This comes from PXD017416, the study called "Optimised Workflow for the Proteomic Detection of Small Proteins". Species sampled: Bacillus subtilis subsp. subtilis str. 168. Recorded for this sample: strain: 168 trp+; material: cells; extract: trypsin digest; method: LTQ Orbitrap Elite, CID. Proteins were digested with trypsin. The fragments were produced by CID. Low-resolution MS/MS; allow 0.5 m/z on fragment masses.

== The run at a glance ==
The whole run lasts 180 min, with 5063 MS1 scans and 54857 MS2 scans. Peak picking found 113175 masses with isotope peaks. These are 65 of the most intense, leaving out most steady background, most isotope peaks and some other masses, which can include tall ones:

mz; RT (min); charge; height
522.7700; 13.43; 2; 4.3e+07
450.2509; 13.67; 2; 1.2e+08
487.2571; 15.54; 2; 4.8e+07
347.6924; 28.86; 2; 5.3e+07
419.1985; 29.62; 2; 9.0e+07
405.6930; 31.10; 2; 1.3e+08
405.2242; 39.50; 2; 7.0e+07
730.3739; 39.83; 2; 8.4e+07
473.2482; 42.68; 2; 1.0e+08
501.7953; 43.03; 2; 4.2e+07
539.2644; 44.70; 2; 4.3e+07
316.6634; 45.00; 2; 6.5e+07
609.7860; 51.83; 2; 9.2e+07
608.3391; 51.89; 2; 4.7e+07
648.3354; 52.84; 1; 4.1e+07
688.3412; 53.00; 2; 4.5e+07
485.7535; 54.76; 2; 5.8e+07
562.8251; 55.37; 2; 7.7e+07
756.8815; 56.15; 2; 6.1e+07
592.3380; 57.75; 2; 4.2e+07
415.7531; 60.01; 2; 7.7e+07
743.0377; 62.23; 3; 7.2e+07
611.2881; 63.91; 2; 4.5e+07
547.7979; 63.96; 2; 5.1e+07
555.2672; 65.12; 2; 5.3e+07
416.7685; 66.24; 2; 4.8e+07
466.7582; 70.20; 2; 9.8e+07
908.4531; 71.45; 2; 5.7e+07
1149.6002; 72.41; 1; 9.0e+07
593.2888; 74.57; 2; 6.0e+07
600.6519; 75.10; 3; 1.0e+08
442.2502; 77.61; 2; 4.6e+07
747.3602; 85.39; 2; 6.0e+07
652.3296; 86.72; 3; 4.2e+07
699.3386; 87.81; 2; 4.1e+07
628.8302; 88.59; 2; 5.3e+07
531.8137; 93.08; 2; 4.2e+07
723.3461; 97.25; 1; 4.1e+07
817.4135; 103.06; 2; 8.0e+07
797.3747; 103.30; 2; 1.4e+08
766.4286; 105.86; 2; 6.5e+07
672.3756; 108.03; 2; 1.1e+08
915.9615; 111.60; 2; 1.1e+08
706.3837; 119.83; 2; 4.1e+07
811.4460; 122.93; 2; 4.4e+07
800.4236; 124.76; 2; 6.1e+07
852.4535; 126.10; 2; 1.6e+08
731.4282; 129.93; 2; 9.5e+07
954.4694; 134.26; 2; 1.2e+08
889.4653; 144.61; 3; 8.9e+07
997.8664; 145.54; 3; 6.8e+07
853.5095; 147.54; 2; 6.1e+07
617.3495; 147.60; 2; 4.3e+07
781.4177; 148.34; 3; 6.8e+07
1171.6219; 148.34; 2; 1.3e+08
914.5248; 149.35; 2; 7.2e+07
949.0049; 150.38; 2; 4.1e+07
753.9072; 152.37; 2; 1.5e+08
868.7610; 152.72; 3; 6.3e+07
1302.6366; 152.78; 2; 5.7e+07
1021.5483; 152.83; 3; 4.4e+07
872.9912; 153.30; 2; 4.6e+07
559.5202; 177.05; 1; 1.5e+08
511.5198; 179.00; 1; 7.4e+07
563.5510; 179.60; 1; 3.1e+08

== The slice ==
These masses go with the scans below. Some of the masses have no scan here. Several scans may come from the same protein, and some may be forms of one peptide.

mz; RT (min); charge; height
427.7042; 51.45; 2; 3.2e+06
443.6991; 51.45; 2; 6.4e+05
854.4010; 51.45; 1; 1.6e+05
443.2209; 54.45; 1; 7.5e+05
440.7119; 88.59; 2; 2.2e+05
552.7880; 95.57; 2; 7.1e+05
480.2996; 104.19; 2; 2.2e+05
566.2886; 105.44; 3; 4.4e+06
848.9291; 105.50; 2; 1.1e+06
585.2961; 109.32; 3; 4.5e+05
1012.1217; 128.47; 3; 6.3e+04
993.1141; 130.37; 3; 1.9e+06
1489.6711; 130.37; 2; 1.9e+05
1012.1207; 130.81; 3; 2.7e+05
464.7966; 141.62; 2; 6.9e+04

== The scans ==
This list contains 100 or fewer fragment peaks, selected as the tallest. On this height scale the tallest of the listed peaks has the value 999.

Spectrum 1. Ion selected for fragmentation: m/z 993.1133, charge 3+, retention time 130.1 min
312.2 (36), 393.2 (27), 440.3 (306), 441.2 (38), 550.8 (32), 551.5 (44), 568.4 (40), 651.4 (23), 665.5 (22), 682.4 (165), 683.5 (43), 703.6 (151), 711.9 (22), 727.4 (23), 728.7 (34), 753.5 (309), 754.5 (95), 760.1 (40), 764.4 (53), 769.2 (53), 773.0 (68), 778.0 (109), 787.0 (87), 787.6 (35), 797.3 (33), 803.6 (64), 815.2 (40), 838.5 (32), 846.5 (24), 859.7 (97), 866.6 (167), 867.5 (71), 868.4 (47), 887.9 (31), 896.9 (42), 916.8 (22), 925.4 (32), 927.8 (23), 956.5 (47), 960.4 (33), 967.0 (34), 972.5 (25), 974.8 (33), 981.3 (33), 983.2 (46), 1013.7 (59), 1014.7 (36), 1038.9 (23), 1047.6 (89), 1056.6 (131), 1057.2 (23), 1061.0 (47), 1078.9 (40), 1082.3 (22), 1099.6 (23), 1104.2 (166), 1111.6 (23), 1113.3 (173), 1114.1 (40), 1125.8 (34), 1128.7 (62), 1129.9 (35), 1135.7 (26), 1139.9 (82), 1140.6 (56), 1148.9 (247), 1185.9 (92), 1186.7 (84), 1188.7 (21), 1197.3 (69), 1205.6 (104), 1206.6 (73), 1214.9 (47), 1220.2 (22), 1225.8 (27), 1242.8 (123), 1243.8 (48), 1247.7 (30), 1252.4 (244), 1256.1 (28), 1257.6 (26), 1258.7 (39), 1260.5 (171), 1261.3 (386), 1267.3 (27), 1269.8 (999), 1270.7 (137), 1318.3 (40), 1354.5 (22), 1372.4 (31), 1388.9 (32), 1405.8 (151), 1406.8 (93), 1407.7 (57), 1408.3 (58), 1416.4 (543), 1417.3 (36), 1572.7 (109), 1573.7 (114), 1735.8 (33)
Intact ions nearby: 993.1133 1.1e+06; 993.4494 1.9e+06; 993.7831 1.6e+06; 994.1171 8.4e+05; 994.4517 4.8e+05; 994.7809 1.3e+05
Interpreted peaks: 440.3 -> y4, 568.4 -> y5 +Q, 682.4 -> y6 +N, 753.5 -> y7 +A, 866.6 -> y8 +L, 1013.7 -> y9 +F, 1128.7 -> y10 +D, 1242.8 -> y12 +GG, 1405.8 -> y13 +Y, 703.6 -> y13(2+), 803.6 -> y15(2+) +TV, 1572.7 -> b14, 787.0 -> b14(2+), 1735.8 -> b15 +Y, 1056.6 -> b19(2+), 1113.3 -> b20(2+) +L, 1148.9 -> b21(2+) +A, 1205.6 -> b22(2+) +N, 1269.8 -> b23(2+) +Q, 1416.4 -> b26(2+) +PPV, 1111.6 -> y10-17, 778.0 -> b14-18(2+), 859.7 -> b15-18(2+), 1047.6 -> b19-18(2+), 1104.2 -> b20-18(2+), 441.2 -> y4 M+1, 683.5 -> y6 M+1, 754.5 -> y7 M+1, 867.5 -> y8 M+1, 1014.7 -> y9 M+1, 1243.8 -> y12 M+1, 1406.8 -> y13 M+1, 1573.7 -> b14 M+1
Matches:
#1 GEGDSPWEHFDDTVYGGDFLANQPPVK (99%)

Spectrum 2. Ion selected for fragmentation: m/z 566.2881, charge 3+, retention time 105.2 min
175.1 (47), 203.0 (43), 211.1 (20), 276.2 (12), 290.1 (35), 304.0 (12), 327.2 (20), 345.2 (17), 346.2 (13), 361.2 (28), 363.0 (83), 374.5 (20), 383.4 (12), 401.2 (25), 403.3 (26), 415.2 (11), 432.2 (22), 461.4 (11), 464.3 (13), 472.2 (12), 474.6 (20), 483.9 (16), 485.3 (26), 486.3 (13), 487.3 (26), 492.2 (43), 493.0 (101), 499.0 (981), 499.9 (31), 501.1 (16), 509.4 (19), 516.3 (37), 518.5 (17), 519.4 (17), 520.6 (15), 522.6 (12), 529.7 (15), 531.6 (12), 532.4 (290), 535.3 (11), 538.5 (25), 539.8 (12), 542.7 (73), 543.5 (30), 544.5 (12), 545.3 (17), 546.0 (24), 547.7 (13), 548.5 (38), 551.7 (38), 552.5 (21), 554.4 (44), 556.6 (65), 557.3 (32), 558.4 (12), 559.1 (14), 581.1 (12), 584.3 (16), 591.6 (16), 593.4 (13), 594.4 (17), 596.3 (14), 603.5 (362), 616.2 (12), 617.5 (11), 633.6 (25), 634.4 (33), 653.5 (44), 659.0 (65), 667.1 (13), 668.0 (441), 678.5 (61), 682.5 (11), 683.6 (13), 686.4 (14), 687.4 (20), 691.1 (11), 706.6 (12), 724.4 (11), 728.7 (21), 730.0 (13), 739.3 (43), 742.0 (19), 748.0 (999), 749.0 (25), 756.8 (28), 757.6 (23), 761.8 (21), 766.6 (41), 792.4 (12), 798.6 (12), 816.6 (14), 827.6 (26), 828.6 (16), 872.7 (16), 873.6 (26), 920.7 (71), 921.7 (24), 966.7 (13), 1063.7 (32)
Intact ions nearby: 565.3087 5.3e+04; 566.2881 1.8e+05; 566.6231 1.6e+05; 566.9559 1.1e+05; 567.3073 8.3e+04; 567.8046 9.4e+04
Interpreted peaks: 290.1 -> y2 +DR, 403.3 -> y3 +L, 516.3 -> y4 +L, 653.5 -> y5 +H, 766.6 -> y6 +I, 1063.7 -> y9 +PSI, 532.4 -> y9(2+), 603.5 -> y11(2+) +AA, 668.0 -> y12(2+) +E, 748.0 -> y13(2+) +C(cam), 499.0 -> y13(3+), 203.0 -> b2 +AM, 363.0 -> b3 +C(cam), 492.2 -> b4 +E, 634.4 -> b6 +AA, 493.0 -> y13-18(3+)
Matches:
#1 AMC(cam)EAAPSIIHLLDR (99%)

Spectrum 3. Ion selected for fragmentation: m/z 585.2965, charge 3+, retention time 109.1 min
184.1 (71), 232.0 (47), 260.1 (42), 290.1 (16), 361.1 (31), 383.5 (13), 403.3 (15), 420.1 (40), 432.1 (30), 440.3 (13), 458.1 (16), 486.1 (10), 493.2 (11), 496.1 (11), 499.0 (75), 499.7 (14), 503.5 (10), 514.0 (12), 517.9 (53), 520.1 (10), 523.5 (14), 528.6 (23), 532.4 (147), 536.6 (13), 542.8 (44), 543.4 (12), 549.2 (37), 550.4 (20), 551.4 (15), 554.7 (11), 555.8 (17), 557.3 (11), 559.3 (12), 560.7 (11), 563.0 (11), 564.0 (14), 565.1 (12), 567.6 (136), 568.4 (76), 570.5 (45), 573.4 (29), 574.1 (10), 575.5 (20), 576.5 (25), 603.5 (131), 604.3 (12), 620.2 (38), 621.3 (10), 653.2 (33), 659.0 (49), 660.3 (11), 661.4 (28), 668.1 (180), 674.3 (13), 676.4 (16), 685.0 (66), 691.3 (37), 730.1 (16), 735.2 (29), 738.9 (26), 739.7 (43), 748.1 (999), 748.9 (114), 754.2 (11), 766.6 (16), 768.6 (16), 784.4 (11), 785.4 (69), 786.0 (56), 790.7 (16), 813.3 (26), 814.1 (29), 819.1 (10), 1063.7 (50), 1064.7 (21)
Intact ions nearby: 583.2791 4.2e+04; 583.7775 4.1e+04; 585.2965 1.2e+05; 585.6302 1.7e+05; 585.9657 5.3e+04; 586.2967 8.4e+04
Against scan 2, the neutral mass is about 57.03 Da heavier. Recurring here: that scan's y5, y9, y9(2+), y11(2+), y12(2+) and y13(2+). Moved by the same mass: scan 2's b2 to 260.1, b3 to 420.1, b4 to 549.2, b6 to 691.3.
Interpreted peaks: 653.2 -> y5, 1063.7 -> y9, 532.4 -> y9(2+), 567.6 -> y10(2+) +A, 603.5 -> y11(2+) +A, 668.1 -> y12(2+) +E, 748.1 -> y13(2+) +C(cam), 813.3 -> y14(2+) +M, 260.1 -> b2 +(cam)-AM, 420.1 -> b3 +C(cam), 549.2 -> b4 +E, 620.2 -> b5 +A, 691.3 -> b6 +A, 232.0 -> a2, 621.3 -> b5 M+1, 1064.7 -> y9 M+1
Matches:
#1 (cam)-AMC(cam)EAAPSIIHLLDR (80%)
#2 other (20%)

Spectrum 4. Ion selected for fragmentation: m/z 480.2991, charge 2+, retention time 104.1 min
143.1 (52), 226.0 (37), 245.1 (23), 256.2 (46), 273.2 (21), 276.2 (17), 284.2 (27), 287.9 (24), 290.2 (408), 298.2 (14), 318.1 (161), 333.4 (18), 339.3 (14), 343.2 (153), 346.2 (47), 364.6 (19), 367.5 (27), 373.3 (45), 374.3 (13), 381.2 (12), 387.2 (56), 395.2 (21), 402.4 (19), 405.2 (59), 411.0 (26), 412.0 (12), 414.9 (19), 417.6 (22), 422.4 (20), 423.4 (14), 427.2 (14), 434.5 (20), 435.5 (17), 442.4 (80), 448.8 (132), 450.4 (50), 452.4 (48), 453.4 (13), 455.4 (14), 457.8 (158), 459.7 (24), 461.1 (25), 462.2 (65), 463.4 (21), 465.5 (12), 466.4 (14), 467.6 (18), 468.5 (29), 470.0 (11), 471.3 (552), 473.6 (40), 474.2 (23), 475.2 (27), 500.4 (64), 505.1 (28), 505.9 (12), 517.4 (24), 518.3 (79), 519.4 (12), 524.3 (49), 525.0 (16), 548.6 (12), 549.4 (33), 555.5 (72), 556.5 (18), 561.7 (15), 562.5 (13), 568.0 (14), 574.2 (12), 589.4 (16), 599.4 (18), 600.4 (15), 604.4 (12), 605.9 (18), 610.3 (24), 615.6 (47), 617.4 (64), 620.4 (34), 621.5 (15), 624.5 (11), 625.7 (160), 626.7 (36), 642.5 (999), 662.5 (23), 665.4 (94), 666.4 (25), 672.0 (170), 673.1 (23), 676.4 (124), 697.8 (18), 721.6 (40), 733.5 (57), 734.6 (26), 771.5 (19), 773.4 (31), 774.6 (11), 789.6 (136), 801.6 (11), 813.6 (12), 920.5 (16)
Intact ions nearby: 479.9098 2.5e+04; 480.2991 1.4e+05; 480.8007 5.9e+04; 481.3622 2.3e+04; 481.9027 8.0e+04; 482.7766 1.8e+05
Interpreted peaks: 343.2 -> y3 +PVK, 442.4 -> y4 +V, 555.5 -> y5 +I, 642.5 -> y6 +S, 789.6 -> y7 +F, 318.1 -> b2 +(cam)-LF, 405.2 -> b3 +S, 518.3 -> b4 +I, 617.4 -> b5 +V, 387.2 -> b3-18, 500.4 -> b4-18, 290.2 -> a2, 471.3 -> precursor-18(2+), 519.4 -> b4 M+1, 556.5 -> y5 M+1
Matches:
#1 (cam)-LFSIVPVK (75%)
#2 other (25%)

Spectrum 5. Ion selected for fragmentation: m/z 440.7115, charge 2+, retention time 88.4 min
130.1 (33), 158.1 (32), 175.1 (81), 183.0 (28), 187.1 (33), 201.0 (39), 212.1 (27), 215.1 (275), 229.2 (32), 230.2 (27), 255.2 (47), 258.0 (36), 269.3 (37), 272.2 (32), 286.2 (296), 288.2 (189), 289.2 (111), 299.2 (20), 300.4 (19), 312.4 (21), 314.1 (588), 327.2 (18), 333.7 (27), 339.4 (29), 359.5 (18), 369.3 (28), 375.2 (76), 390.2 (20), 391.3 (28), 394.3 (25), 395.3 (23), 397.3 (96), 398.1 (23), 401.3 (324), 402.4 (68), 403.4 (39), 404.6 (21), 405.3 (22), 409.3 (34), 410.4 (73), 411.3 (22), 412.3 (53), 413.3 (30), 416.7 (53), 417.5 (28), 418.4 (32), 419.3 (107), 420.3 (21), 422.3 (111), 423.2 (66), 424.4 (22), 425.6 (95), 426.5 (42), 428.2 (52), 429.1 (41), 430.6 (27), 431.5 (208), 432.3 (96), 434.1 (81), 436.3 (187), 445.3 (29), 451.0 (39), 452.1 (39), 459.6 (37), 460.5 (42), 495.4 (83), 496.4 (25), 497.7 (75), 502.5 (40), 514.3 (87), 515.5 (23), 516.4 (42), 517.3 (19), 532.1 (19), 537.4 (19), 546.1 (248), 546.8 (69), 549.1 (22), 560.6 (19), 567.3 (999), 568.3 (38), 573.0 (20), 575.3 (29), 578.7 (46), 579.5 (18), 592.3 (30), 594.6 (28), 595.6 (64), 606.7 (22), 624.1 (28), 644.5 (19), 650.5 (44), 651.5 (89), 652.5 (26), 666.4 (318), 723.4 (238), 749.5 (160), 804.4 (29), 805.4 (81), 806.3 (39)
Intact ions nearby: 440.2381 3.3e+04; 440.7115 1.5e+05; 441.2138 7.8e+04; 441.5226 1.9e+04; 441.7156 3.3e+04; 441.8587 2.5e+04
Interpreted peaks: 175.1 -> y1 +R, 289.2 -> y2 +N, 436.3 -> y3 +F, 567.3 -> y4 +M, 666.4 -> y5 +V, 723.4 -> y6 +G, 215.1 -> b2 +(+26)-MG, 314.1 -> b3 +V, 445.3 -> b4 +M, 592.3 -> b5 +F, 272.2 -> y2-17, 419.3 -> y3-17, 130.1 -> a1, 187.1 -> a2, 286.2 -> a3, 420.3 -> y3-17 M+1, 568.3 -> y4 M+1
Matches:
#1 (+26)-MGVMFNR (80%)
#2 other (20%)

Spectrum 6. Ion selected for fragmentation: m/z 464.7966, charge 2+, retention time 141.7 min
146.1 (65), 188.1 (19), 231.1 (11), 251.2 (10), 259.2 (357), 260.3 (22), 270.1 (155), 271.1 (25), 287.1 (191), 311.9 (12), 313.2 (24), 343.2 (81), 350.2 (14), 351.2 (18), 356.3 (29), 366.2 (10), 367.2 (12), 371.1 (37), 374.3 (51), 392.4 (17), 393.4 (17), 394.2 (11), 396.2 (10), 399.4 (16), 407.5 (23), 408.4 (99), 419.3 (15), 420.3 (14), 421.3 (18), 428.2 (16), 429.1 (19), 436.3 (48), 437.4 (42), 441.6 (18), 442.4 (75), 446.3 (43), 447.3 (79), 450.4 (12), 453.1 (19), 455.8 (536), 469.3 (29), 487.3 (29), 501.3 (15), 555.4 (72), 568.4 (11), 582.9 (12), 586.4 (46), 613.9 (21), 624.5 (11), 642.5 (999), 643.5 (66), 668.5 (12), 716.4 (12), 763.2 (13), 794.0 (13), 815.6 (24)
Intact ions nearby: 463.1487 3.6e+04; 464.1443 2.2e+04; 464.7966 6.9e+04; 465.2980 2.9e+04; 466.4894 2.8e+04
Interpreted peaks: no assignments
Matches: no reliable match

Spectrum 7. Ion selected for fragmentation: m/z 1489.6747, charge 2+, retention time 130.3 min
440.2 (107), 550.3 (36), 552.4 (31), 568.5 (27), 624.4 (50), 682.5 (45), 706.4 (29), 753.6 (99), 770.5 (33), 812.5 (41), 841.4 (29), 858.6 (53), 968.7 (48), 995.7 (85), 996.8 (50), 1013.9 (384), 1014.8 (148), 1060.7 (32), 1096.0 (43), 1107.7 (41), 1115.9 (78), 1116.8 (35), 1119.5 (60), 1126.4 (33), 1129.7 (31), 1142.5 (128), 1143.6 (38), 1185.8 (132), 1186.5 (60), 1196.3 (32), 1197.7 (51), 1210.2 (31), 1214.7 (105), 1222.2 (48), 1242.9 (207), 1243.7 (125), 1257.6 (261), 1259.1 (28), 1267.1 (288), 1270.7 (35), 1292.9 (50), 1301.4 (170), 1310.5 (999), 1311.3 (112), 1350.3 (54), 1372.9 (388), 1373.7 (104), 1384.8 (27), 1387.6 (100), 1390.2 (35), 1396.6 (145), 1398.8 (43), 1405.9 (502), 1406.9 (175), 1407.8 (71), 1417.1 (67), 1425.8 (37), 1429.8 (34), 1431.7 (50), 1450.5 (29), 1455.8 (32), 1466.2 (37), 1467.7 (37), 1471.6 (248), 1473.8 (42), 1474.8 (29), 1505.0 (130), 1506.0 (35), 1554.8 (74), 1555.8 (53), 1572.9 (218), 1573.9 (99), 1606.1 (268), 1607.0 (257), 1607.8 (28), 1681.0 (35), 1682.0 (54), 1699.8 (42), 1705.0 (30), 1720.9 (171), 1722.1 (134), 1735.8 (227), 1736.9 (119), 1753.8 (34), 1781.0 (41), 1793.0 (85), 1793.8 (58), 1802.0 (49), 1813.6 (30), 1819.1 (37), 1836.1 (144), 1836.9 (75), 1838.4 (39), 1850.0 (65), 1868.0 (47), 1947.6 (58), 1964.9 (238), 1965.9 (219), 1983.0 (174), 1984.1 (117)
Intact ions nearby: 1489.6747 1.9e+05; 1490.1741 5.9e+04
Interpreted peaks: 440.2 -> y4, 568.5 -> y5 +Q, 682.5 -> y6 +N, 753.6 -> y7 +A, 1013.9 -> y9 +FL, 1185.8 -> y11 +GD, 1242.9 -> y12 +G, 1405.9 -> y13 +Y, 1505.0 -> y14 +V, 1606.1 -> y15 +T, 1720.9 -> y16 +D, 1836.1 -> y17 +D, 1983.0 -> y18 +F, 1060.7 -> y19(2+) +H, 1267.1 -> y22(2+) +PWE, 1310.5 -> y23(2+) +S, 858.6 -> b8, 995.7 -> b9 +H, 1142.5 -> b10 +F, 1257.6 -> b11 +D, 1372.9 -> b12 +D, 1473.8 -> b13 +T, 1572.9 -> b14 +V, 1735.8 -> b15 +Y, 1793.0 -> b16 +G, 1850.0 -> b17 +G, 1964.9 -> b18 +D, 1819.1 -> y17-17, 1301.4 -> y23-18(2+), 1455.8 -> b13-18, 1554.8 -> b14-18, 1014.8 -> y9 M+1, 1143.6 -> b10 M+1, 1243.7 -> y12 M+1, 1373.7 -> b12 M+1, 1406.9 -> y13 M+1, 1474.8 -> b13 M+1, 1506.0 -> y14 M+1, 1555.8 -> b14-18 M+1, 1573.9 -> b14 M+1, 1607.0 -> y15 M+1, 1722.1 -> y16 M+1, 1736.9 -> b15 M+1, 1793.8 -> b16 M+1, 1836.9 -> y17 M+1, 1965.9 -> b18 M+1, 1984.1 -> y18 M+1
Matches:
#1 GEGDSPWEHFDDTVYGGDFLANQPPVK via the M+1 peak (98%)

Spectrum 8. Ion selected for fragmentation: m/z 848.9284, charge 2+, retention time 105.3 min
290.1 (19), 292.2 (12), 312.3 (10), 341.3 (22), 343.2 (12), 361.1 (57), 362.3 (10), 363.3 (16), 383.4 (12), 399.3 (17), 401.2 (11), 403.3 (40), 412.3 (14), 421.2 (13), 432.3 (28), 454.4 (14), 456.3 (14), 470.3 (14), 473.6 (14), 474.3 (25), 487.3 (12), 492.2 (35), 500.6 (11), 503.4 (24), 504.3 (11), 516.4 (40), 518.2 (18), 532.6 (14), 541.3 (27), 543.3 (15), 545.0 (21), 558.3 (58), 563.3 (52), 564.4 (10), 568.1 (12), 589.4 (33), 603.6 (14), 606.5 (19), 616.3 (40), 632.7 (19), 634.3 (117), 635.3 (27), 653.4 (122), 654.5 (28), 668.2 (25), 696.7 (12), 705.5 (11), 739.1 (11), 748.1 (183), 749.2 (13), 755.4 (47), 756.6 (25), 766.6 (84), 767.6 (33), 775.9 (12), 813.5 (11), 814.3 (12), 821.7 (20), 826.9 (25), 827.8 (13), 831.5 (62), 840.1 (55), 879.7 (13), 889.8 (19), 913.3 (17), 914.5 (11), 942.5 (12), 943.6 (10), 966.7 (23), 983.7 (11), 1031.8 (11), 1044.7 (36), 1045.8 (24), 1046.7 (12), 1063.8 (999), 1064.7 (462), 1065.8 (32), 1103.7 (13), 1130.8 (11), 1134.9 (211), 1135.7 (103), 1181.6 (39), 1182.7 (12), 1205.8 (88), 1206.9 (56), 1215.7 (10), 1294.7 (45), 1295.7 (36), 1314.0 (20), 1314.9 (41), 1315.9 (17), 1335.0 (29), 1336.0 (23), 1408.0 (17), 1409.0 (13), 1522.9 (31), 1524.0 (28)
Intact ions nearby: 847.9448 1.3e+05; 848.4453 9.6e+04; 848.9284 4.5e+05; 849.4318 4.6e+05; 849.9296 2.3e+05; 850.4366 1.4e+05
Same neutral mass as scan 2, in a different charge state and at about the same time. Recurring here: scan 2's b4, b6, y3, y4, y5, y6, y9 and y13(2+).
Interpreted peaks: 403.3 -> y3 +LDR, 516.4 -> y4 +L, 653.4 -> y5 +H, 766.6 -> y6 +I, 966.7 -> y8 +SI, 1063.8 -> y9 +P, 1134.9 -> y10 +A, 1205.8 -> y11 +A, 1335.0 -> y12 +E, 748.1 -> y13(2+) +C(cam), 492.2 -> b4, 563.3 -> b5 +A, 634.3 -> b6 +A, 1044.7 -> b10, 1181.6 -> b11 +H, 1294.7 -> b12 +L, 1522.9 -> b14 +LD, 474.3 -> b4-18, 616.3 -> b6-18, 840.1 -> precursor-18(2+), 564.4 -> b5 M+1, 635.3 -> b6 M+1, 654.5 -> y5 M+1, 767.6 -> y6 M+1, 1064.7 -> y9 M+1, 1135.7 -> y10 M+1, 1182.7 -> b11 M+1, 1206.9 -> y11 M+1, 1295.7 -> b12 M+1, 1336.0 -> y12 M+1, 1524.0 -> b14 M+1
Matches:
#1 AMC(cam)EAAPSIIHLLDR (99%)

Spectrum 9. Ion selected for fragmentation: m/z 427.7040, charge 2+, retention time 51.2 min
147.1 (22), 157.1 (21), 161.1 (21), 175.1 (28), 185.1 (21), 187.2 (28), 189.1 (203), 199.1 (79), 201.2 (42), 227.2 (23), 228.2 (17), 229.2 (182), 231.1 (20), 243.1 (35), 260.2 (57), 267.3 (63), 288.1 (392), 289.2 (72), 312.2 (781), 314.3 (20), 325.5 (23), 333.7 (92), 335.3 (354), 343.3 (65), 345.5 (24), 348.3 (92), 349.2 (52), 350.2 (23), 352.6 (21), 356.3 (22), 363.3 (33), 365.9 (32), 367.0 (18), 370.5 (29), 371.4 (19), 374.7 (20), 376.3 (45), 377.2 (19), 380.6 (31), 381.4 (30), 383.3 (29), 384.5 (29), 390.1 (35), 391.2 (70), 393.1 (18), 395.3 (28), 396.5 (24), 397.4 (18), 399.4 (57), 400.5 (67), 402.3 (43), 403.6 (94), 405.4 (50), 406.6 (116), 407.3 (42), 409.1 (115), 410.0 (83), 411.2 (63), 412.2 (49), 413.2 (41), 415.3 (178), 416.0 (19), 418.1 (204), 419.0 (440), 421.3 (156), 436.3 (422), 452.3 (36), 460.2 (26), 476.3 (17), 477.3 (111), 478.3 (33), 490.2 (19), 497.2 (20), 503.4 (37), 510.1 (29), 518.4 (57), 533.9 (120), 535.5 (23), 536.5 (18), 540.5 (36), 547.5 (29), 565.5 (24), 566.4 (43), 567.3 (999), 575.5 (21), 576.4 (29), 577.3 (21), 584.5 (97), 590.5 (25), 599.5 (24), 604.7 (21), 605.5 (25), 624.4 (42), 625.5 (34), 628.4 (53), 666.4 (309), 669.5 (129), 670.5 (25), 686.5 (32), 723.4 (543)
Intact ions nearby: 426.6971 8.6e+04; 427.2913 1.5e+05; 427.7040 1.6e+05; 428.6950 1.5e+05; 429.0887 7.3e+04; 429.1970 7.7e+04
Interpreted peaks: 175.1 -> y1 +R, 289.2 -> y2 +N, 436.3 -> y3 +F, 567.3 -> y4 +M, 666.4 -> y5 +V, 333.7 -> y5(2+), 723.4 -> y6 +G, 189.1 -> b2 +MG, 288.1 -> b3 +V, 566.4 -> b5 +MF, 157.1 -> y1-18, 161.1 -> a2, 260.2 -> a3, 419.0 -> precursor-18(2+)
Matches:
#1 MGVMFNR (99%)

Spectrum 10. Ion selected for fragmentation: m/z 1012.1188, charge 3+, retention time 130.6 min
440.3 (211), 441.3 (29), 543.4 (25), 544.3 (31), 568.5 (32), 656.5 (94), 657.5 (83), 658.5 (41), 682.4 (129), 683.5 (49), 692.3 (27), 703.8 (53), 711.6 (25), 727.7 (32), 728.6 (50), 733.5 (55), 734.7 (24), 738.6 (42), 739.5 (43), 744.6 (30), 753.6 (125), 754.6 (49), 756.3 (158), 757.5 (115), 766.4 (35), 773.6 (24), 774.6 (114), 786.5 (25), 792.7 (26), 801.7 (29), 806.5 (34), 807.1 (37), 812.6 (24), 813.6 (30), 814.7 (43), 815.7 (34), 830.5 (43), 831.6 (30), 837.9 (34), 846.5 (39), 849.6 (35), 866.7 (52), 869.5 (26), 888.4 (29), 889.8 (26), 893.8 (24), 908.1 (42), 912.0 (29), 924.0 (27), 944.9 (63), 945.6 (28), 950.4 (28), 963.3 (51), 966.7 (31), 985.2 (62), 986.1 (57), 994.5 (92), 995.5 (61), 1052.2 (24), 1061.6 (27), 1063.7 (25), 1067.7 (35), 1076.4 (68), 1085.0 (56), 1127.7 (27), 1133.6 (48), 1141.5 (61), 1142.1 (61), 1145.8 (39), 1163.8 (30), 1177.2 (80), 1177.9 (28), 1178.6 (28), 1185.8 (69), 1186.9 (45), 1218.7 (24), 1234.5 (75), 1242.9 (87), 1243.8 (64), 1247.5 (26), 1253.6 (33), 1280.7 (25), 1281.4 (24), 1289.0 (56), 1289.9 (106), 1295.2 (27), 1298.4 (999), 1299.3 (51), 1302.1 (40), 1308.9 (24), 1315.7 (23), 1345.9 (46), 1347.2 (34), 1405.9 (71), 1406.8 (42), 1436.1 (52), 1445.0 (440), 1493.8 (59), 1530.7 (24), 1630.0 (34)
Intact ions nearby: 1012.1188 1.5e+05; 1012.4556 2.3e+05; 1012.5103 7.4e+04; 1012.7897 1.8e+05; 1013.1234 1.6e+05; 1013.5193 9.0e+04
Interpreted peaks: 440.3 -> y4, 568.5 -> y5 +Q, 682.4 -> y6 +N, 753.6 -> y7 +A, 866.7 -> y8 +L, 1185.8 -> y11 +GDF, 1242.9 -> y12 +G, 1405.9 -> y13 +Y, 543.4 -> b6, 1530.7 -> b13, 1177.2 -> b21(2+), 1298.4 -> b23(2+) +NQ, 1445.0 -> b26(2+) +PPV, 441.3 -> y4 M+1, 683.5 -> y6 M+1, 754.6 -> y7 M+1, 1186.9 -> y11 M+1, 1243.8 -> y12 M+1, 1406.8 -> y13 M+1
Matches:
#1 GEGDSPWEH(cam)FDDTVYGGDFLANQPPVK (25%)
#2 (cam)-GEGDSPWEHFDDTVYGGDFLANQPPVK (20%)
#3 GEGDSPWEHFD(cam)DTVYGGDFLANQPPVK (10%)
#4 GEGDSPWEHFDD(cam)TVYGGDFLANQPPVK (10%)
#5 other (35%)
The site of the modification is ambiguous.

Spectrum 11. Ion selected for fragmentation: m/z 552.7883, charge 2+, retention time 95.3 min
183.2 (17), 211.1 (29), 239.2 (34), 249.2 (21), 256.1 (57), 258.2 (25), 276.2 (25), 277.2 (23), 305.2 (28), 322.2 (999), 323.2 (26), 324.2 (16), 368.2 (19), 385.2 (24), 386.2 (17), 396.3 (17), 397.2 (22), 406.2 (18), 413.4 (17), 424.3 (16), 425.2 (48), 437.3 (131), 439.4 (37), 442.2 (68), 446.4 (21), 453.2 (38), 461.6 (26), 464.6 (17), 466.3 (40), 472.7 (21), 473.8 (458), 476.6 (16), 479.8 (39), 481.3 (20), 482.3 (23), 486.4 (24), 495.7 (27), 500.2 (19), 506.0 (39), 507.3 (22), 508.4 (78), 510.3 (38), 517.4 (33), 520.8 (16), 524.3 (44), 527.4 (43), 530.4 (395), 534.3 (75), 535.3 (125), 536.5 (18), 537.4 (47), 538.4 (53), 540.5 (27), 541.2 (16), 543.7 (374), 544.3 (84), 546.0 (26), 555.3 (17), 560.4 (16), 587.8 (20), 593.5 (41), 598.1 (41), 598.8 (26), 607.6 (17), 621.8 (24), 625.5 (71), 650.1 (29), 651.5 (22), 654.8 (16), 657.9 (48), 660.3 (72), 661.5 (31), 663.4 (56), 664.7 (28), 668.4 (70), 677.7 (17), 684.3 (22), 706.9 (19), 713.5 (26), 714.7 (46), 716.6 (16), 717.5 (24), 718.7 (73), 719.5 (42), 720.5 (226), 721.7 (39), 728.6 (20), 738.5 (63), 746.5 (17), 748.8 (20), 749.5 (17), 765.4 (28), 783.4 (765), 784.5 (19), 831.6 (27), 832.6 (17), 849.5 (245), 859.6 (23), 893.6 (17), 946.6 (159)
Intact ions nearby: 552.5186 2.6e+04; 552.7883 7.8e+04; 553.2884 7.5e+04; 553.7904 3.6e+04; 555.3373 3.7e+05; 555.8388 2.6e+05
Interpreted peaks: 322.2 -> y2 +FR, 437.3 -> y3 +D, 663.4 -> y5 +LL, 720.5 -> y6 +G, 849.5 -> y7 +E, 946.6 -> y8 +P, 473.8 -> y8(2+), 256.1 -> b2 +(cam)-TP, 385.2 -> b3 +E, 442.2 -> b4 +G, 668.4 -> b6 +LL, 783.4 -> b7 +D, 305.2 -> y2-17, 831.6 -> y7-18, 537.4 -> b5-18, 765.4 -> b7-18, 527.4 -> a5, 543.7 -> precursor-18(2+), 784.5 -> b7 M+1, 832.6 -> y7-18 M+1
Matches:
#1 (cam)-TPEGLLDFR (80%)
#2 other (20%)

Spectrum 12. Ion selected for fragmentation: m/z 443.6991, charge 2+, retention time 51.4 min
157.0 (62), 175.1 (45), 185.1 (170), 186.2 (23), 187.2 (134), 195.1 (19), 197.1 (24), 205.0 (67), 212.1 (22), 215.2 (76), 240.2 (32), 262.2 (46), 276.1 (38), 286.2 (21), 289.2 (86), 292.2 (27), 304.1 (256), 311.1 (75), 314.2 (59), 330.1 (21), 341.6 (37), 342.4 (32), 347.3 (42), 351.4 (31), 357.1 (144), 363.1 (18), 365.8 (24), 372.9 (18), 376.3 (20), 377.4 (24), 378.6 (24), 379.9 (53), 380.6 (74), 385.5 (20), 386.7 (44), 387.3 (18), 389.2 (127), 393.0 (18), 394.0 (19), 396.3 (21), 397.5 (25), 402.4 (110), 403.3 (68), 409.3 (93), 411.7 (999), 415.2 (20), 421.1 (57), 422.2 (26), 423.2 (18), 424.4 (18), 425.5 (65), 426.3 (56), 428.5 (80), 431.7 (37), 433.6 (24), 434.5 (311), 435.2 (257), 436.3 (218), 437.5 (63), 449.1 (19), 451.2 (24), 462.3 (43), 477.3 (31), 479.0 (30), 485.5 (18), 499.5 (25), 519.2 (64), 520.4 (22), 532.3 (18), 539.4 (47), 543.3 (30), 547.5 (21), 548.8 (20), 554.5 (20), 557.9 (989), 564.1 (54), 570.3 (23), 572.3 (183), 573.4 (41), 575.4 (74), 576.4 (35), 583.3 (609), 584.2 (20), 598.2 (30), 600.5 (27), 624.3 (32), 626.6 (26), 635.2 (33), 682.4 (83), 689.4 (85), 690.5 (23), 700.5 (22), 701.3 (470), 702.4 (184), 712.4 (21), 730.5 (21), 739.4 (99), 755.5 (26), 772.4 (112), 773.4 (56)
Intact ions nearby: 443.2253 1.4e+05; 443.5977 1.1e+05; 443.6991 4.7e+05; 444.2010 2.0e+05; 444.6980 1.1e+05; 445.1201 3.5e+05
Compared with scan 9, this peptide measures about 31.99 Da heavier. Recurring here: scan 9's y1, y2 and y3. Moved by the same mass: scan 9's b5 to 598.2.
Interpreted peaks: 175.1 -> y1 +R, 289.2 -> y2 +N, 436.3 -> y3 +F, 583.3 -> y4 +M(ox), 682.4 -> y5 +V, 739.4 -> y6 +G, 304.1 -> b3 +M(ox)GV, 451.2 -> b4 +M(ox), 598.2 -> b5 +F, 712.4 -> b6 +N, 187.2 -> b2-18, 286.2 -> b3-18, 434.5 -> precursor-18(2+), 437.5 -> y3 M+1, 584.2 -> y4 M+1
Matches:
#1 M(ox)GVM(ox)FNR (99%)

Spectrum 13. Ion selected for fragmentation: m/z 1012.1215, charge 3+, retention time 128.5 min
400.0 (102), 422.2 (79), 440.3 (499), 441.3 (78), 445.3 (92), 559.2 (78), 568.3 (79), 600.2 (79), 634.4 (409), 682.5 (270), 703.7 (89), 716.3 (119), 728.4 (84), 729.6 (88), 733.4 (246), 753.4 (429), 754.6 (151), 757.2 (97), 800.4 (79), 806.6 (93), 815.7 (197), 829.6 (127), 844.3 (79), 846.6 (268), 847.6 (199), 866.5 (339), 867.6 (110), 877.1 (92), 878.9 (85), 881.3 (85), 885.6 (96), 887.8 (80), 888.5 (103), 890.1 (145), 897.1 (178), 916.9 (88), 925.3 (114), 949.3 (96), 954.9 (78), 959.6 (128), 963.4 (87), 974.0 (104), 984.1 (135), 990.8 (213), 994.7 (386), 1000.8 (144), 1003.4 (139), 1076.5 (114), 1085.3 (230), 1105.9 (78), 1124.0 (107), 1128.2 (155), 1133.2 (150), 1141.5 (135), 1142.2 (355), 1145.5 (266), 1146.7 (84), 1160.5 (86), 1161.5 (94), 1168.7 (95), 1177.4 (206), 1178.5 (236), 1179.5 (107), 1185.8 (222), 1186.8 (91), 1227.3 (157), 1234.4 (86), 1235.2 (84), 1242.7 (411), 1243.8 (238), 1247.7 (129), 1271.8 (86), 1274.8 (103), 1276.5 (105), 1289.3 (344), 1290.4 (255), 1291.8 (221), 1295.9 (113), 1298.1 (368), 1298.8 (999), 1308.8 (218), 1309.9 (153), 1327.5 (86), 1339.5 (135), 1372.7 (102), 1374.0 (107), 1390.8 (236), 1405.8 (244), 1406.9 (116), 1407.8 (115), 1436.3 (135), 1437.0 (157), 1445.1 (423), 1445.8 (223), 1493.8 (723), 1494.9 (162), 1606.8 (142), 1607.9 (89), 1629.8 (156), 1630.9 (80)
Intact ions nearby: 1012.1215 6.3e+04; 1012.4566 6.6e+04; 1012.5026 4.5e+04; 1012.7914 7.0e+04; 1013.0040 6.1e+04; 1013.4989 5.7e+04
Interpreted peaks: no assignments
Matches: no reliable match

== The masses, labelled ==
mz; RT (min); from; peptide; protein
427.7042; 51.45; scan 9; MGVMFNR; sdhA
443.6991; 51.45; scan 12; M(ox)GVM(ox)FNR; sdhA
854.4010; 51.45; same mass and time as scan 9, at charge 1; MGVMFNR; sdhA
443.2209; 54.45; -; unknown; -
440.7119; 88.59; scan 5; (+26)-MGVMFNR (uncertain); sdhA, if the peptide is right
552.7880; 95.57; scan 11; (cam)-TPEGLLDFR (uncertain); sdhA, if the peptide is right
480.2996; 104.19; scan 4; (cam)-LFSIVPVK (uncertain); sdhA, if the peptide is right
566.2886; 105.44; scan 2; AMC(cam)EAAPSIIHLLDR; sdhA
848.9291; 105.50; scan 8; AMC(cam)EAAPSIIHLLDR; sdhA
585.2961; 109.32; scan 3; (cam)-AMC(cam)EAAPSIIHLLDR (uncertain); sdhA, if the peptide is right
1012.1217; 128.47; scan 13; unknown; -
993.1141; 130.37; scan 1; GEGDSPWEHFDDTVYGGDFLANQPPVK; sdhA
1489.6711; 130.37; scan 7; GEGDSPWEHFDDTVYGGDFLANQPPVK via the M+1 peak; sdhA
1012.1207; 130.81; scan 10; GEGDSPWEH(cam)FDDTVYGGDFLANQPPVK (only a guess); sdhA, if the peptide is right
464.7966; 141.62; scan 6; unknown; -

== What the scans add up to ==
- Scans 1, 2, 7, 8, 9 and 12: 3 peptides of Succinate dehydrogenase flavoprotein subunit (sdhA, P08065). These scans cover residues 57-105 of its 586 residues. Scans 3, 4, 5, 10 and 11 may belong here too.